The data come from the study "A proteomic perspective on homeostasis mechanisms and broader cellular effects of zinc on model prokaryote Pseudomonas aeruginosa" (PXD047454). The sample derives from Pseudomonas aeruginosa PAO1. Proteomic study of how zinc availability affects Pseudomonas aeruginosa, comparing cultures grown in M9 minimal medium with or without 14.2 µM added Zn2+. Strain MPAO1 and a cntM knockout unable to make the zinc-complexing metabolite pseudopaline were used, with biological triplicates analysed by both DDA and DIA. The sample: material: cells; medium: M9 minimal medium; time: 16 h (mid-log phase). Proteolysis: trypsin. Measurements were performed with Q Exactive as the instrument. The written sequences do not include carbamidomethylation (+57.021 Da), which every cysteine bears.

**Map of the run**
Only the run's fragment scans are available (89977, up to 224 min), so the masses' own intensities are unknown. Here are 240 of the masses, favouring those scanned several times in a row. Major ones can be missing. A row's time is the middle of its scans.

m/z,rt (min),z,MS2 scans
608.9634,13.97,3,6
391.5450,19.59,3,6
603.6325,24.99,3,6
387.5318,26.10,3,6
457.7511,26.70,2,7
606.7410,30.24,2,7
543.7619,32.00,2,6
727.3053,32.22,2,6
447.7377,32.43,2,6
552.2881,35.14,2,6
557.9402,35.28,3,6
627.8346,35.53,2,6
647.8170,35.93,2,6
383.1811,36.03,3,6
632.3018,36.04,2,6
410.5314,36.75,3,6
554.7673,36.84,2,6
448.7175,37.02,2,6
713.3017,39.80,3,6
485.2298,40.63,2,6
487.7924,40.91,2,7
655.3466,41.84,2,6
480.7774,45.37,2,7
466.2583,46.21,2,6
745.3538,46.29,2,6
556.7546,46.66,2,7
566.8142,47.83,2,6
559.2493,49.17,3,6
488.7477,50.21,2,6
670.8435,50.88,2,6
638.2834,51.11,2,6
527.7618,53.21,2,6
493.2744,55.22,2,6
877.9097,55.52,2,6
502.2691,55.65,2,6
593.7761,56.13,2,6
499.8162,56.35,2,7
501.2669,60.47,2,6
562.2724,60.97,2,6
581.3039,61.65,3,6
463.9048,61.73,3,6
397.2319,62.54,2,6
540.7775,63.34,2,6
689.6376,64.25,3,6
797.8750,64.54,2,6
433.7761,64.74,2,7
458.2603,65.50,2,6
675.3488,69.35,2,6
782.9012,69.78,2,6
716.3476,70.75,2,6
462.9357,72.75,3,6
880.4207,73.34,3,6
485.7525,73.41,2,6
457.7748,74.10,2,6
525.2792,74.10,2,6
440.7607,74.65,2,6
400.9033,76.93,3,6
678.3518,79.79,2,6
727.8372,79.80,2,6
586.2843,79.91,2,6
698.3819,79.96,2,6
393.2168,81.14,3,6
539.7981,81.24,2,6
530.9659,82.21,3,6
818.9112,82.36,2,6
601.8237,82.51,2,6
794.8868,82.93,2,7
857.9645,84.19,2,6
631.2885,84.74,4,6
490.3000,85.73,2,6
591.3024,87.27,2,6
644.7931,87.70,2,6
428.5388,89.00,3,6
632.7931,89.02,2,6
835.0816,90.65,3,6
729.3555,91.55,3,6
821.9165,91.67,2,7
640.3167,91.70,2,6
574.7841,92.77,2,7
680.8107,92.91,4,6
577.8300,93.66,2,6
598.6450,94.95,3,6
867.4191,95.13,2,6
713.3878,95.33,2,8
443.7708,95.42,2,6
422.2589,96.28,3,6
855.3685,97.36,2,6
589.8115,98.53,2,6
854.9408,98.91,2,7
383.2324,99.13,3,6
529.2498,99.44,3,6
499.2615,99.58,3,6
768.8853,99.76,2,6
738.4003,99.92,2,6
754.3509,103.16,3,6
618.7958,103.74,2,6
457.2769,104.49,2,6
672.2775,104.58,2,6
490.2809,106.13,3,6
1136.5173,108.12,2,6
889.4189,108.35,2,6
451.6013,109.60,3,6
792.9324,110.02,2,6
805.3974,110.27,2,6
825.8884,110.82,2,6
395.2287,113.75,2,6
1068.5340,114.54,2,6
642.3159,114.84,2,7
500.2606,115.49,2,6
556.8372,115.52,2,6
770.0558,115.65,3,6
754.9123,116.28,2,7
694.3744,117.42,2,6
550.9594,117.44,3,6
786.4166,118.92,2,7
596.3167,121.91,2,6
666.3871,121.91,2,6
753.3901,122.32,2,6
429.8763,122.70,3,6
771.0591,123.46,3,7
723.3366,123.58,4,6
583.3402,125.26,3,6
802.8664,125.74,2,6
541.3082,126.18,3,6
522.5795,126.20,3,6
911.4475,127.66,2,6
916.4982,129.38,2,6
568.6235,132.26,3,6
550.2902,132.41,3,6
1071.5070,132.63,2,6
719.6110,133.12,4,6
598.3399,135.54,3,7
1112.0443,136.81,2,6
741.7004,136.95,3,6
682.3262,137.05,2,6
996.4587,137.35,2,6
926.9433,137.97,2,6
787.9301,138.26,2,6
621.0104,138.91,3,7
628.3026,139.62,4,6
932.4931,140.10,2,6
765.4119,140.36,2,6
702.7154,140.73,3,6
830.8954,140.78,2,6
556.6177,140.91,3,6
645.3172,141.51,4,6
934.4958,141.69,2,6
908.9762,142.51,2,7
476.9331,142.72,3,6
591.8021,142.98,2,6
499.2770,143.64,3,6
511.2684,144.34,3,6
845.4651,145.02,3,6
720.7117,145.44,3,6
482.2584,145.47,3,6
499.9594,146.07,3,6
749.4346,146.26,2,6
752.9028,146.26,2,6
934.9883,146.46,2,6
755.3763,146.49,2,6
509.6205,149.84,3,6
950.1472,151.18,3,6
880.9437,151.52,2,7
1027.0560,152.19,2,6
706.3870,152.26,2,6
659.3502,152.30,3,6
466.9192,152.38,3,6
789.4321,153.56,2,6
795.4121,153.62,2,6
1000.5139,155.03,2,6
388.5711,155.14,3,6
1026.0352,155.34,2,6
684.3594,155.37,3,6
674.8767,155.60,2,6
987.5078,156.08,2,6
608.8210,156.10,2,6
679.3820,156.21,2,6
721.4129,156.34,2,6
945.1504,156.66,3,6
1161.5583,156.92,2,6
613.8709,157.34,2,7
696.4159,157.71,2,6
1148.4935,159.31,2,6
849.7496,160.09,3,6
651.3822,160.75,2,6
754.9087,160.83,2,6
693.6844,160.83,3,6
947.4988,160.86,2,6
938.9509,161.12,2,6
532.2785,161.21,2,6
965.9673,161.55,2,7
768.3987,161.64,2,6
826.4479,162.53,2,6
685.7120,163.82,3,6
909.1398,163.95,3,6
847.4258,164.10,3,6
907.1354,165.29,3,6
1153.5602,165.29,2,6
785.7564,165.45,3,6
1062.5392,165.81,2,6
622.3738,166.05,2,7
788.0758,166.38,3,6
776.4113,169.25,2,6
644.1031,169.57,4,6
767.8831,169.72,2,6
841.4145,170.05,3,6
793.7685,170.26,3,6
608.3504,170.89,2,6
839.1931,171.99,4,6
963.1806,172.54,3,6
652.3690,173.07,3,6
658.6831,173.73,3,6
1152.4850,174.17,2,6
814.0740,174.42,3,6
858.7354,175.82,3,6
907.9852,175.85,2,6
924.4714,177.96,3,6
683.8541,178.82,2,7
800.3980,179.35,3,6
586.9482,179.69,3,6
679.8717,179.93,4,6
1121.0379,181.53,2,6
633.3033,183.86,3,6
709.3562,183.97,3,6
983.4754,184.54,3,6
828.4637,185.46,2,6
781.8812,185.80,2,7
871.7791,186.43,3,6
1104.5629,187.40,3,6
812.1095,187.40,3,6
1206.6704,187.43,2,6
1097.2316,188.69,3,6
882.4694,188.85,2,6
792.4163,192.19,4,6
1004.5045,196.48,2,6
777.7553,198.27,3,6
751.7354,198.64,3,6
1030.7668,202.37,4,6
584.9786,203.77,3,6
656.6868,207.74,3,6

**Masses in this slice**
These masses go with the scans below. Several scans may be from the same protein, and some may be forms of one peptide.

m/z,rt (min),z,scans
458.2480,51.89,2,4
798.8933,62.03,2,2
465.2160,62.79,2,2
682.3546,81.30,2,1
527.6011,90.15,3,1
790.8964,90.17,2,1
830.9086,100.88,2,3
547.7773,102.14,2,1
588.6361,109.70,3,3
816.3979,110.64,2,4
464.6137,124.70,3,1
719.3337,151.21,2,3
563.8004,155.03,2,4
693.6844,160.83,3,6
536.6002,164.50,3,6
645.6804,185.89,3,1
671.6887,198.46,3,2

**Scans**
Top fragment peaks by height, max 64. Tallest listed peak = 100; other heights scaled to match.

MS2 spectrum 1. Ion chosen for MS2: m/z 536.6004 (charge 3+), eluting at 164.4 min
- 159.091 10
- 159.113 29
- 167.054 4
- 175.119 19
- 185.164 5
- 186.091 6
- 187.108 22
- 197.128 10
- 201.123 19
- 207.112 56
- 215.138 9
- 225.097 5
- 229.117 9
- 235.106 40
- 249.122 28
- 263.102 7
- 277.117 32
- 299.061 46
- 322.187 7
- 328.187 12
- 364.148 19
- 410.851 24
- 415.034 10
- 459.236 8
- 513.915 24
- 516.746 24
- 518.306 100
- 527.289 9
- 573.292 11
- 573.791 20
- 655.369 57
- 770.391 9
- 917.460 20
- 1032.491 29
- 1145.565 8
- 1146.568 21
Match: VSFEIDFDHPVFR, probability 0.99
Protein: UDP-3-O-acyl-N-acetylglucosamine deacetylase (lpxC, P47205)
Peaks accounted for: 159.11 a2, 175.12 y1, 187.11 b2, 197.13 int PV, 201.12 int ID-CO, 207.11 int SF-CO, 229.12 int ID, 235.11 int SF, 249.12 int FE-CO, 263.10 int DF, 277.12 int FE, 322.19 y2, 328.19 y5^2, 364.15 int SFE, 459.24 y7^2, 516.75 y8^2, 518.31 y4, 573.29 y9^2, 655.37 y5, 770.39 y6, 917.46 y7, 1032.49 y8, 1145.57 y9

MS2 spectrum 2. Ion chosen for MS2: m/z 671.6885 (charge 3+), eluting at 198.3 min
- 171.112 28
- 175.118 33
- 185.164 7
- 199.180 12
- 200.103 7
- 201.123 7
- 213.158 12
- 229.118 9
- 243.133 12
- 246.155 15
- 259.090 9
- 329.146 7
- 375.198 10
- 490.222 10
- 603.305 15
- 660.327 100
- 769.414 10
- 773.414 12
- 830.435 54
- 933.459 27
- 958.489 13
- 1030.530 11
Match: GLESLLLEEAQGLGLDEAR, probability 0.99
Protein: Ribosomal RNA large subunit methyltransferase K/L (rlmL, Q9HZG0)
Peaks accounted for: 171.11 b2, 175.12 y1, 200.10 int AQ, 201.12 int SL, 229.12 int LD, 243.13 int LE, 246.16 y2, 259.09 int EE, 329.15 int EAQ, 375.20 y3, 490.22 y4, 603.31 y5, 660.33 y6, 773.41 y7, 830.44 y8, 958.49 y9

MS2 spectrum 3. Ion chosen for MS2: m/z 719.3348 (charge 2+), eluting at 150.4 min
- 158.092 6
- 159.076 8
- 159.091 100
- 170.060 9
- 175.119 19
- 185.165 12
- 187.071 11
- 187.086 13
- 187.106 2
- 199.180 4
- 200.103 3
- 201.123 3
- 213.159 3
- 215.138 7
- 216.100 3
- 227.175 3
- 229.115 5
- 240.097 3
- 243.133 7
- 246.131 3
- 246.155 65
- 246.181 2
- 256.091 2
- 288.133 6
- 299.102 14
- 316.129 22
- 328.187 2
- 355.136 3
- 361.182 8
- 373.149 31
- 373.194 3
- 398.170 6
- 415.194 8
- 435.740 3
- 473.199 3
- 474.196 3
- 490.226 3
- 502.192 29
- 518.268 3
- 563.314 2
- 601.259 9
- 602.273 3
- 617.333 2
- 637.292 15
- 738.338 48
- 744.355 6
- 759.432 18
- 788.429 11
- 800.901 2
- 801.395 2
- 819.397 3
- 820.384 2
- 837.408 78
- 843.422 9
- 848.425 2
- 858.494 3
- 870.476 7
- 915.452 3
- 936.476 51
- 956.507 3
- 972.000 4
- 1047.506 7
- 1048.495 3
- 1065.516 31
Match: DAWEVVTFEDAR, probability 0.99
Protein: UDP-3-O-acyl-N-acetylglucosamine deacetylase (lpxC, P47205)
Peaks accounted for: 158.09 y1-NH3, 159.08 a2, 159.09 imm W, 175.12 y1, 187.07 b2, 201.12 int VT, 229.12 int EV, 246.16 y2, 288.13 int WE-CO, 316.13 int WE, 328.19 int EVV, 355.14 b3-H2O, 361.18 y3, 373.15 b3, 415.19 int WEV, 473.20 y4-NH3, 474.20 a4, 490.23 y4, 502.19 b4, 601.26 b5, 637.29 y5, 738.34 y6, 819.40 y7-H2O, 820.38 y7-NH3, 837.41 y7, 936.48 y8, 1047.51 y9-H2O, 1048.50 y9-NH3, 1065.52 y9

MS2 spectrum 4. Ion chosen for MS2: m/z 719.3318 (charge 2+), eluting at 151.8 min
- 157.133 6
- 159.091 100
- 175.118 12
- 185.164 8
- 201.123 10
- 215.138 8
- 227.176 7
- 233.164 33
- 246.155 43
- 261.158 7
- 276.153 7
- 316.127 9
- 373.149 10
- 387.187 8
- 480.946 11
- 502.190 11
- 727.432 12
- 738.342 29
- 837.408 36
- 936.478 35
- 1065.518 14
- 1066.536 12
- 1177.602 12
Same precursor as scan 3. Shared peaks include that scan's b3, b4, y1, y2, y6, y7, y8 and y9.
Match: DAWEVVTFEDAR, probability 0.90
Protein: UDP-3-O-acyl-N-acetylglucosamine deacetylase (lpxC, P47205)
Peaks accounted for: 159.09 imm W, 175.12 y1, 201.12 int VT, 246.16 y2, 316.13 int WE, 373.15 b3, 502.19 b4, 738.34 y6, 837.41 y7, 936.48 y8, 1065.52 y9

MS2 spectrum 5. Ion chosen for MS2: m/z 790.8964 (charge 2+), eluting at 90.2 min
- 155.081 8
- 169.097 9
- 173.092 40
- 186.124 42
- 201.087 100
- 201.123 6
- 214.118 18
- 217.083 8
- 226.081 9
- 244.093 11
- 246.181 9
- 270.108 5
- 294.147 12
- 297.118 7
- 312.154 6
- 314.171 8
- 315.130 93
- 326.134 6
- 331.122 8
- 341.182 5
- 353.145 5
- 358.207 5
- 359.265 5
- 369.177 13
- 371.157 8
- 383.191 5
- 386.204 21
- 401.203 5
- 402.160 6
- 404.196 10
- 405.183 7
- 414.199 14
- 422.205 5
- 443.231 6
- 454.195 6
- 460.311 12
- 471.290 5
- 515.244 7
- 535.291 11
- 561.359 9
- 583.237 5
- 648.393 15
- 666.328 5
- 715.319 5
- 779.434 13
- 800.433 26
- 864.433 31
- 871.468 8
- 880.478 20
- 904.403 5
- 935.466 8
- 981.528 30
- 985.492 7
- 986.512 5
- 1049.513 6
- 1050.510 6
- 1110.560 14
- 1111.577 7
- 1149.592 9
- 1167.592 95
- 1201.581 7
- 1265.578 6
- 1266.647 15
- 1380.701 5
Match: AENVGETTMSTTLVK, probability 0.99
Protein: UDP-3-O-acyl-N-acetylglucosamine deacetylase (lpxC, P47205)
Peaks accounted for: 173.09 a2, 186.12 int NV-CO, 201.09 b2, 214.12 int NV, 226.08 int EN-H2O, 244.09 int EN, 246.18 y2, 297.12 b3-H2O, 315.13 b3, 359.27 y3, 386.20 a4, 414.20 b4, 454.20 b5-NH3, 460.31 y4, 561.36 y5, 583.24 b6-NH3, 648.39 y6, 779.43 y7, 880.48 y8, 981.53 y9, 1110.56 y10, 1167.59 y11, 1380.70 y13
Looks chimeric with: AELSENAPTMLQM(+15.99)K [z=2] - 294.15 y2, 314.17 b3, 401.20 b4, 422.21 y3, 535.29 y4, 666.33 y5, 864.43 y7, 935.47 y8, 1049.51 y9, 1265.58 y11

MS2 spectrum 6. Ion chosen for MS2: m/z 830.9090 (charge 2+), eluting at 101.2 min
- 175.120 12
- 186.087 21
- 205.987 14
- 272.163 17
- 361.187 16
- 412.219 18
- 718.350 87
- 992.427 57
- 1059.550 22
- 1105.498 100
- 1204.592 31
Match: GQTGLVICNPPYGER, probability 0.99
Protein: Ribosomal RNA large subunit methyltransferase K/L (rlmL, Q9HZG0)
Peaks accounted for: 175.12 y1, 186.09 b2, 272.16 int TGL, 361.19 y3, 718.35 y6, 992.43 y8, 1105.50 y9, 1204.59 y10

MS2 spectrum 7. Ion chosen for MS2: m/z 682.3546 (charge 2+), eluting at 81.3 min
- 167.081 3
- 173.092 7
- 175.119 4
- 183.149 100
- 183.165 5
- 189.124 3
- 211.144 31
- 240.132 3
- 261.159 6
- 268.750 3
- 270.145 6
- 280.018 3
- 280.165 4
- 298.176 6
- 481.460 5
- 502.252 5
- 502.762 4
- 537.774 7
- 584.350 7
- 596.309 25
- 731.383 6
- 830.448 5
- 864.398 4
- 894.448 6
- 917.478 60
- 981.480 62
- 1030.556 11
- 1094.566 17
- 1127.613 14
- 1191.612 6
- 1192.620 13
Match: TAPISYM(+15.99)RPAAAV, probability 0.99
Protein: UDP-3-O-acyl-N-acetylglucosamine deacetylase (lpxC, P47205)
Peaks accounted for: 173.09 b2, 189.12 y2, 240.13 int PAA, 270.15 b3, 280.17 int PIS-H2O, 298.18 int PIS, 584.35 y6, 596.31 y11^2, 731.38 y7, 830.45 y8-CH4SO, 894.45 y8, 917.48 y9-CH4SO, 981.48 y9, 1094.57 y10, 1127.61 y11-CH4SO, 1191.61 y11

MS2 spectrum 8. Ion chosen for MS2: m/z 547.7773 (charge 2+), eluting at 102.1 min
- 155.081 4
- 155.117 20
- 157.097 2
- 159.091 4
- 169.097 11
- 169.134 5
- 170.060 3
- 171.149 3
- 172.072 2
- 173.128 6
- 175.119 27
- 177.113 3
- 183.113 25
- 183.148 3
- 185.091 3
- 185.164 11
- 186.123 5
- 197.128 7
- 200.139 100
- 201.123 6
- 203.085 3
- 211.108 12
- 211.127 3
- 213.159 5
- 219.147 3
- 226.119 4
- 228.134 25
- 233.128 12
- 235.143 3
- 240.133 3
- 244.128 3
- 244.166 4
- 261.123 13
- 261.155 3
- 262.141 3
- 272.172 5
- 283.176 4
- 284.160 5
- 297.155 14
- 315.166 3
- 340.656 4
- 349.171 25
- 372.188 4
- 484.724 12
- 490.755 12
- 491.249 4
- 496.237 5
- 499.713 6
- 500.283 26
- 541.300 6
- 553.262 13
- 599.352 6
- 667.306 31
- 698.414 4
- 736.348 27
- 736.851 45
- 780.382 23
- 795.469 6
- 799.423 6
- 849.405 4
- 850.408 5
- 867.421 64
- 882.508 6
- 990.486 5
Match: NLSLNGFSDK, probability 0.99
Protein: Ribosomal RNA large subunit methyltransferase K/L (rlmL, Q9HZG0)
Peaks accounted for: 172.07 int NG, 173.13 int LS-CO, 183.11 int LS-H2O, 200.14 a2, 201.12 int LS, 211.11 b2-NH3, 228.13 b2, 244.13 y2-H2O, 262.14 y2, 297.16 b3-H2O, 315.17 b3, 349.17 y3, 372.19 int SLNG, 490.76 y9^2, 496.24 y4, 553.26 y5, 667.31 y6, 780.38 y7, 849.41 y8-H2O, 867.42 y8

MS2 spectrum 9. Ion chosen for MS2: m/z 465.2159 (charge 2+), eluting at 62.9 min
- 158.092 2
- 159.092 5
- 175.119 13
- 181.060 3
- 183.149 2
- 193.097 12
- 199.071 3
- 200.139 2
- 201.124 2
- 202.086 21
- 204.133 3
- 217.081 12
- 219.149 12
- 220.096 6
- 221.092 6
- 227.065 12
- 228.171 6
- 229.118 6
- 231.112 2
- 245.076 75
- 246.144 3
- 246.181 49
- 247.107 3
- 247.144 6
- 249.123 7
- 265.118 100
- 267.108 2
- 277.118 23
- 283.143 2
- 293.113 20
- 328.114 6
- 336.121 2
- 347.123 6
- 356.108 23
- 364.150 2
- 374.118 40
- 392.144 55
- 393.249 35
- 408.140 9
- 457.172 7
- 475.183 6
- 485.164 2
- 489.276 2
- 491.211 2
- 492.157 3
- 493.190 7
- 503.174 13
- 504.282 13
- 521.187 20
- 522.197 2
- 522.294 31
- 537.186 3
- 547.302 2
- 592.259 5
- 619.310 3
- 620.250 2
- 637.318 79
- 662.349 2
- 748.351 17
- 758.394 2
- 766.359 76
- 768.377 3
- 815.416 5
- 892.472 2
Match: YEDEFVK, probability 0.99
Protein: UDP-3-O-acyl-N-acetylglucosamine deacetylase (lpxC, P47205)
Peaks accounted for: 217.08 int ED-CO, 219.15 int FV-CO, 227.07 int ED-H2O, 228.17 y2-H2O, 245.08 int ED, 246.18 y2, 247.14 int FV, 249.12 int EF-CO, 265.12 a2, 277.12 int EF, 293.11 b2, 356.11 int EDE-H2O, 374.12 int EDE, 392.14 int DEF, 393.25 y3, 408.14 b3, 491.21 int DEFV, 504.28 y4-H2O, 521.19 int EDEF, 522.29 y4, 537.19 b4, 619.31 y5-H2O, 637.32 y5, 748.35 y6-H2O, 766.36 y6

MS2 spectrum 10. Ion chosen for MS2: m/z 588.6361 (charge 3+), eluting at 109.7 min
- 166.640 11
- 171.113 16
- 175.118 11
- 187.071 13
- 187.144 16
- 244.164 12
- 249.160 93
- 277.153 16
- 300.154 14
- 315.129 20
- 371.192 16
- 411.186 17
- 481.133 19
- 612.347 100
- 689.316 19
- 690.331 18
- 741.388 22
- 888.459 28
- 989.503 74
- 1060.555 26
Match: IYQGELATFEPRPDK, probability 0.90
Protein: Ribosomal RNA large subunit methyltransferase K/L (rlmL, Q9HZG0)
Peaks accounted for: 187.07 int GE, 249.16 a2, 277.15 b2, 300.15 int GEL, 315.13 int QGE, 371.19 y6^2, 612.35 y5, 741.39 y6, 888.46 y7, 989.50 y8, 1060.56 y9

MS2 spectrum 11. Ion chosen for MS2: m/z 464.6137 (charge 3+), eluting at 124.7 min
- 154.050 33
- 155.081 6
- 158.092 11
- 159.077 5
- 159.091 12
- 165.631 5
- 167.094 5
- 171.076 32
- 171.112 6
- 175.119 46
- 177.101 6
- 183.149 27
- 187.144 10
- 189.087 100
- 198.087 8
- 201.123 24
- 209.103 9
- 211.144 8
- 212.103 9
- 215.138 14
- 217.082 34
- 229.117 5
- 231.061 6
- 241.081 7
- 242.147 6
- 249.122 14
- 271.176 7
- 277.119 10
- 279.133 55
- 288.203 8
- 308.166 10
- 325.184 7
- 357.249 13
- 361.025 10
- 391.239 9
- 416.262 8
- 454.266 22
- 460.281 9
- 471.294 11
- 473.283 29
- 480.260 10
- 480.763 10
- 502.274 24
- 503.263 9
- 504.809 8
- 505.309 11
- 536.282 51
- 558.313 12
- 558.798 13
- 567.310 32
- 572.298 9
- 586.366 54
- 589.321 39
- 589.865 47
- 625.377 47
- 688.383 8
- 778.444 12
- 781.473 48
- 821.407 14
Match: AAAGLARPPLWIR, probability 0.99
Protein: Ribosomal RNA large subunit methyltransferase K/L (rlmL, Q9HZG0)
Peaks accounted for: 158.09 y1-NH3, 159.09 imm W, 175.12 y1, 271.18 y2-NH3, 288.20 y2, 391.24 y6^2, 504.81 y8^2, 589.87 y10^2, 625.38 y11^2, 781.47 y6

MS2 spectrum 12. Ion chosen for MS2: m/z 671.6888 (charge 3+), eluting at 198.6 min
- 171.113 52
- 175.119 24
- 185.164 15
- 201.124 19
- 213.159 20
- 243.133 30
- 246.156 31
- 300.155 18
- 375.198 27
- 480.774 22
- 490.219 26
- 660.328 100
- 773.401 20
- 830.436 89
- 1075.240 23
Same precursor as scan 2 and at about the same time. Shared peaks include that scan's b2, y1, y2, y3, y6 and y8.
Match: GLESLLLEEAQGLGLDEAR, probability 0.99
Protein: Ribosomal RNA large subunit methyltransferase K/L (rlmL, Q9HZG0)
Peaks accounted for: 171.11 b2, 175.12 y1, 201.12 int SL, 243.13 int LE, 246.16 y2, 300.16 b3, 375.20 y3, 660.33 y6, 830.44 y8

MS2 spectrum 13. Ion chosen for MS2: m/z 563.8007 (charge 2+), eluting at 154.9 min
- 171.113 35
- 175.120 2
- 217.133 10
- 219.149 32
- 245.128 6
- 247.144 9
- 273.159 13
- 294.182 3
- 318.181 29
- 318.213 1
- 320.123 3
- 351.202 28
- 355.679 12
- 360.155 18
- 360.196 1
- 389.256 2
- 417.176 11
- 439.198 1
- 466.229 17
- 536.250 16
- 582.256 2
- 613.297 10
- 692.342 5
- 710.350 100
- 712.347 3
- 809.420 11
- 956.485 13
Match: AVFVPFDGFK, probability 0.99
Protein: UDP-3-O-acyl-N-acetylglucosamine deacetylase (lpxC, P47205)
Peaks accounted for: 171.11 b2, 217.13 int PF-CO, 219.15 int VF-CO, 245.13 int PF, 247.14 int VF, 294.18 y2, 318.18 b3, 320.12 int FDG, 351.20 y3, 355.68 y6^2, 360.16 int PFD, 417.18 int PFDG, 466.23 y4, 613.30 y5, 692.34 y6-H2O, 710.35 y6, 809.42 y7, 956.49 y8

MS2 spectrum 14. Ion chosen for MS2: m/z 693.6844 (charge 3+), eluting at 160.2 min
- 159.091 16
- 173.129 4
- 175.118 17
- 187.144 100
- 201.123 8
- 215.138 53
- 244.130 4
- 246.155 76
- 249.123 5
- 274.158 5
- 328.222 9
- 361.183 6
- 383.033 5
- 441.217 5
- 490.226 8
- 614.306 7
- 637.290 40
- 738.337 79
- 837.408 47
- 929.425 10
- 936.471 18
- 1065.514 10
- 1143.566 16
Against scan 3, this peptide measures about 641.38 Da heavier. Shared peaks include that scan's y2, y3, y4, y5, y6, y7, y8 and y9. Moved by the same mass: that scan's b4 to 1143.57 (b10 here).
Match: TLIADKDAWEVVTFEDAR, probability 0.99
Protein: UDP-3-O-acyl-N-acetylglucosamine deacetylase (lpxC, P47205)
Peaks accounted for: 159.09 imm W, 173.13 int VT-CO, 175.12 y1, 187.14 a2, 201.12 int VT, 215.14 b2, 244.13 int DK, 246.16 y2, 249.12 int TF, 328.22 b3, 361.18 y3, 490.23 y4, 637.29 y5, 738.34 y6, 837.41 y7, 936.47 y8, 1065.51 y9, 1143.57 b10

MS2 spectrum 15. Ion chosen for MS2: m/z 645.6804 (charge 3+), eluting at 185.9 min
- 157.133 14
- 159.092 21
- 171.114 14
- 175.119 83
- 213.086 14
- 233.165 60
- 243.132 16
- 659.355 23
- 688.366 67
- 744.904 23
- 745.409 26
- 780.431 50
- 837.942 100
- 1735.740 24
Match: not identified

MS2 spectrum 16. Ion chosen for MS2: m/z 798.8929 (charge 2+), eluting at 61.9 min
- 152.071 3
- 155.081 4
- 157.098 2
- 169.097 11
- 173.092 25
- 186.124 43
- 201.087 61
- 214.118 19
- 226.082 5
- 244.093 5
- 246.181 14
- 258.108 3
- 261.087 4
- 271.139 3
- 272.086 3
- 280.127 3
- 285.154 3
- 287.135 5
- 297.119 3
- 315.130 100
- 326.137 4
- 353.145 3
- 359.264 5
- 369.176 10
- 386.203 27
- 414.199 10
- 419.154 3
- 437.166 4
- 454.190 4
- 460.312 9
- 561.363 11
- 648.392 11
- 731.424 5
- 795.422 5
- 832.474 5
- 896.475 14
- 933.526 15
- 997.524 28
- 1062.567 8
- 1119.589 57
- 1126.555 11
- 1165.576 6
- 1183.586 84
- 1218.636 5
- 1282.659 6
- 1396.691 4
Against scan 5, this peptide measures about 15.99 Da heavier. Recurring here: that scan's b2, b3, b4, y2, y3, y4, y5 and y6. Moved by the same mass: scan 5's y7 to 795.42, y8 to 896.48, y9 to 997.52, y10 to 1126.56, y11 to 1183.59.
Match: AENVGETTM(+15.99)STTLVK, probability 0.99
Protein: UDP-3-O-acyl-N-acetylglucosamine deacetylase (lpxC, P47205)
Peaks accounted for: 157.10 int VG, 173.09 a2, 186.12 int NV-CO, 201.09 b2, 214.12 int NV, 226.08 int EN-H2O, 244.09 int EN, 246.18 y2, 271.14 int NVG, 287.14 a3, 297.12 b3-H2O, 315.13 b3, 359.26 y3, 386.20 a4, 414.20 b4, 454.19 b5-NH3, 460.31 y4, 561.36 y5, 648.39 y6, 731.42 y7-CH4SO, 795.42 y7, 832.47 y8-CH4SO, 896.48 y8, 933.53 y9-CH4SO, 997.52 y9, 1062.57 y10-CH4SO, 1119.59 y11-CH4SO, 1126.56 y10, 1165.58 y11-H2O, 1183.59 y11, 1282.66 y12, 1396.69 y13

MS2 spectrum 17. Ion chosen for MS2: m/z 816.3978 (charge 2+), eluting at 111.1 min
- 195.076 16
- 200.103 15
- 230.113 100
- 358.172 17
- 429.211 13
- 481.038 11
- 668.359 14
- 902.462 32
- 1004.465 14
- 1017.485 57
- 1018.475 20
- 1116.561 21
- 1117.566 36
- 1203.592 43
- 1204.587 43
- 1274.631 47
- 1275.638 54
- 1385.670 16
Match: TQQASVDFSSTSFVK, probability 0.99
Protein: UDP-3-O-acyl-N-acetylglucosamine deacetylase (lpxC, P47205)
Peaks accounted for: 200.10 int QA, 230.11 b2, 358.17 b3, 429.21 b4, 668.36 y6, 902.46 y8, 1017.49 y9, 1116.56 y10, 1203.59 y11, 1204.59 y11+i, 1274.63 y12, 1275.64 y12+i, 1385.67 y13-NH3

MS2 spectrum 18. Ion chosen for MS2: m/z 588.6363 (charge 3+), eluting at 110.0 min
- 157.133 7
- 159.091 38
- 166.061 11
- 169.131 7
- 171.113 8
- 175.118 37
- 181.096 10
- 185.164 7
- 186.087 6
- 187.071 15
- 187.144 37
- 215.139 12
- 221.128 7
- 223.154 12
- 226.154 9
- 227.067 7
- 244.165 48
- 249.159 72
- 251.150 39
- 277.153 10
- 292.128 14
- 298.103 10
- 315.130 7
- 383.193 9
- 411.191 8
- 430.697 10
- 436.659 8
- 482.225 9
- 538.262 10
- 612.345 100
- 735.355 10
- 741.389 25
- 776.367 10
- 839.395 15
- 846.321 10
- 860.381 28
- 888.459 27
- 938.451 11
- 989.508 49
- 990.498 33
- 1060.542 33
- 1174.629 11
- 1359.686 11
The same precursor as scan 10 and at about the same time. Shared peaks include that scan's b2, y5, y6, y7, y8 and y9.
Match: IYQGELATFEPRPDK, probability 0.90; alternatively IYQGELATFEPRDPK, probability 0.05
The peaks leave doubt about the order of one residue pair.
Protein: Ribosomal RNA large subunit methyltransferase K/L (rlmL, Q9HZG0)
Peaks accounted for (best match): 249.16 a2, 277.15 b2, 315.13 int QGE, 612.35 y5, 741.39 y6, 888.46 y7, 989.51 y8, 1060.54 y9, 1359.69 y12

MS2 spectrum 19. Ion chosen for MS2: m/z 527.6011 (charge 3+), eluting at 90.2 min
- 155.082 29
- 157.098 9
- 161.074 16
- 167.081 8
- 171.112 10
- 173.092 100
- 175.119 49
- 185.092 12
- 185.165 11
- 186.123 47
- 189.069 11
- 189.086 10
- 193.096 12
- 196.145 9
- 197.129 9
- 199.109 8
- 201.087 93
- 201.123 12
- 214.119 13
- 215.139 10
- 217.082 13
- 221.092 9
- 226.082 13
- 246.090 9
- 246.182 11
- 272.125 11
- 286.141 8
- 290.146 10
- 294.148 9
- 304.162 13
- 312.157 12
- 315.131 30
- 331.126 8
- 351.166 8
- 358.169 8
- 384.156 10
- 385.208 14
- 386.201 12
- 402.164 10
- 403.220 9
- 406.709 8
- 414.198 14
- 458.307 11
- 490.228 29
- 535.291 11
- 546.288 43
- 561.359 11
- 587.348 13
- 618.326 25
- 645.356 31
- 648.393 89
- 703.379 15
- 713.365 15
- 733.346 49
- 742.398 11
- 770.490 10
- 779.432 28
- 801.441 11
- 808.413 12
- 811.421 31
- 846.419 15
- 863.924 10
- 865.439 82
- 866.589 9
The same neutral mass as scan 5, in a different charge state and at about the same time. Recurring here: scan 5's b2, b3, b4, y2, y5, y6 and y7.
Match: AENVGETTMSTTLVK, probability 0.98
Protein: UDP-3-O-acyl-N-acetylglucosamine deacetylase (lpxC, P47205)
Peaks accounted for: 173.09 a2, 201.09 b2, 246.18 y2, 286.14 int VGE, 315.13 b3, 386.20 a4, 403.22 int STTL, 414.20 b4, 561.36 y5, 648.39 y6, 779.43 y7

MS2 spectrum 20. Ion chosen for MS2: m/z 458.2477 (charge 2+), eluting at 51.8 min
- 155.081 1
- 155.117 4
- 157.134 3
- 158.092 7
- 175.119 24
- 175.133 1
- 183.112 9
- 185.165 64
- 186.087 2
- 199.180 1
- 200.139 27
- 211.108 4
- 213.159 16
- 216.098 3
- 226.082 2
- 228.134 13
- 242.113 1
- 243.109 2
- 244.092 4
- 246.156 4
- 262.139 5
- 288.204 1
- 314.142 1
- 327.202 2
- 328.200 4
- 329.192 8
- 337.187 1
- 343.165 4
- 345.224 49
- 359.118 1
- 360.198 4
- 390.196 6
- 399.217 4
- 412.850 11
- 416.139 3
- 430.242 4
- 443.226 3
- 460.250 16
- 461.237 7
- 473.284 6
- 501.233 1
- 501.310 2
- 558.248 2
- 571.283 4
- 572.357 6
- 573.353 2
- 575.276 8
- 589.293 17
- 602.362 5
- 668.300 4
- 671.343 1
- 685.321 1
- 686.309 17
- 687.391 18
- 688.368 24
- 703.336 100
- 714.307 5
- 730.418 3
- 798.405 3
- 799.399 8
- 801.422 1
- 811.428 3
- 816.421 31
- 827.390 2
Match: VLNEDGLR, probability 0.99
Protein: UDP-3-O-acyl-N-acetylglucosamine deacetylase (lpxC, P47205)
Peaks accounted for: 158.09 y1-NH3, 175.12 y1, 185.17 a2, 200.14 int LN-CO, 213.16 b2, 216.10 int NE-CO, 226.08 int NE-H2O, 228.13 int LN, 244.09 int NE, 288.20 y2, 327.20 b3, 328.20 y3-NH3, 343.17 y6-H2O^2, 345.22 y3, 359.12 int NED, 416.14 int NEDG, 443.23 y4-NH3, 460.25 y4, 589.29 y5, 685.32 y6-H2O, 686.31 y6-NH3, 703.34 y6, 798.41 y7-H2O, 799.40 y7-NH3, 816.42 y7

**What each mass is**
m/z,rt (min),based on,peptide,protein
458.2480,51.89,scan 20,VLNEDGLR,lpxC
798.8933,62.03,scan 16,AENVGETTM(+15.99)STTLVK,lpxC
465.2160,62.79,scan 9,YEDEFVK,lpxC
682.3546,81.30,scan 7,TAPISYM(+15.99)RPAAAV,lpxC
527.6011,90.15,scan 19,AENVGETTMSTTLVK,lpxC
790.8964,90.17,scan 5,AENVGETTMSTTLVK,lpxC
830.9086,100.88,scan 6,GQTGLVICNPPYGER,rlmL
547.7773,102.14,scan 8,NLSLNGFSDK,rlmL
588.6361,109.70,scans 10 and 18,IYQGELATFEPRPDK,rlmL
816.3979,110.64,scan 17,TQQASVDFSSTSFVK,lpxC
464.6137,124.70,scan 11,AAAGLARPPLWIR,rlmL
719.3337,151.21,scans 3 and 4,DAWEVVTFEDAR,lpxC
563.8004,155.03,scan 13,AVFVPFDGFK,lpxC
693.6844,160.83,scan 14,TLIADKDAWEVVTFEDAR,lpxC
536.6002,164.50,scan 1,VSFEIDFDHPVFR,lpxC
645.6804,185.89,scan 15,unassigned,-
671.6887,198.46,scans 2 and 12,GLESLLLEEAQGLGLDEAR,rlmL

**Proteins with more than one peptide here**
- Scans 1, 3, 4, 5, 7, 9, 13, 14, 16, 17, 19 and 20: 9 peptides of UDP-3-O-acyl-N-acetylglucosamine deacetylase (lpxC, P47205). These scans cover residues 54-68, 144-166, 169-183, 222-236 and 273-303 of its 303 residues.
- Scans 2, 6, 8, 10, 11, 12 and 18: 5 peptides of Ribosomal RNA large subunit methyltransferase K/L (rlmL, Q9HZG0). These scans cover residues 14-32, 254-266, 293-322 and 606-615 of its 725 residues.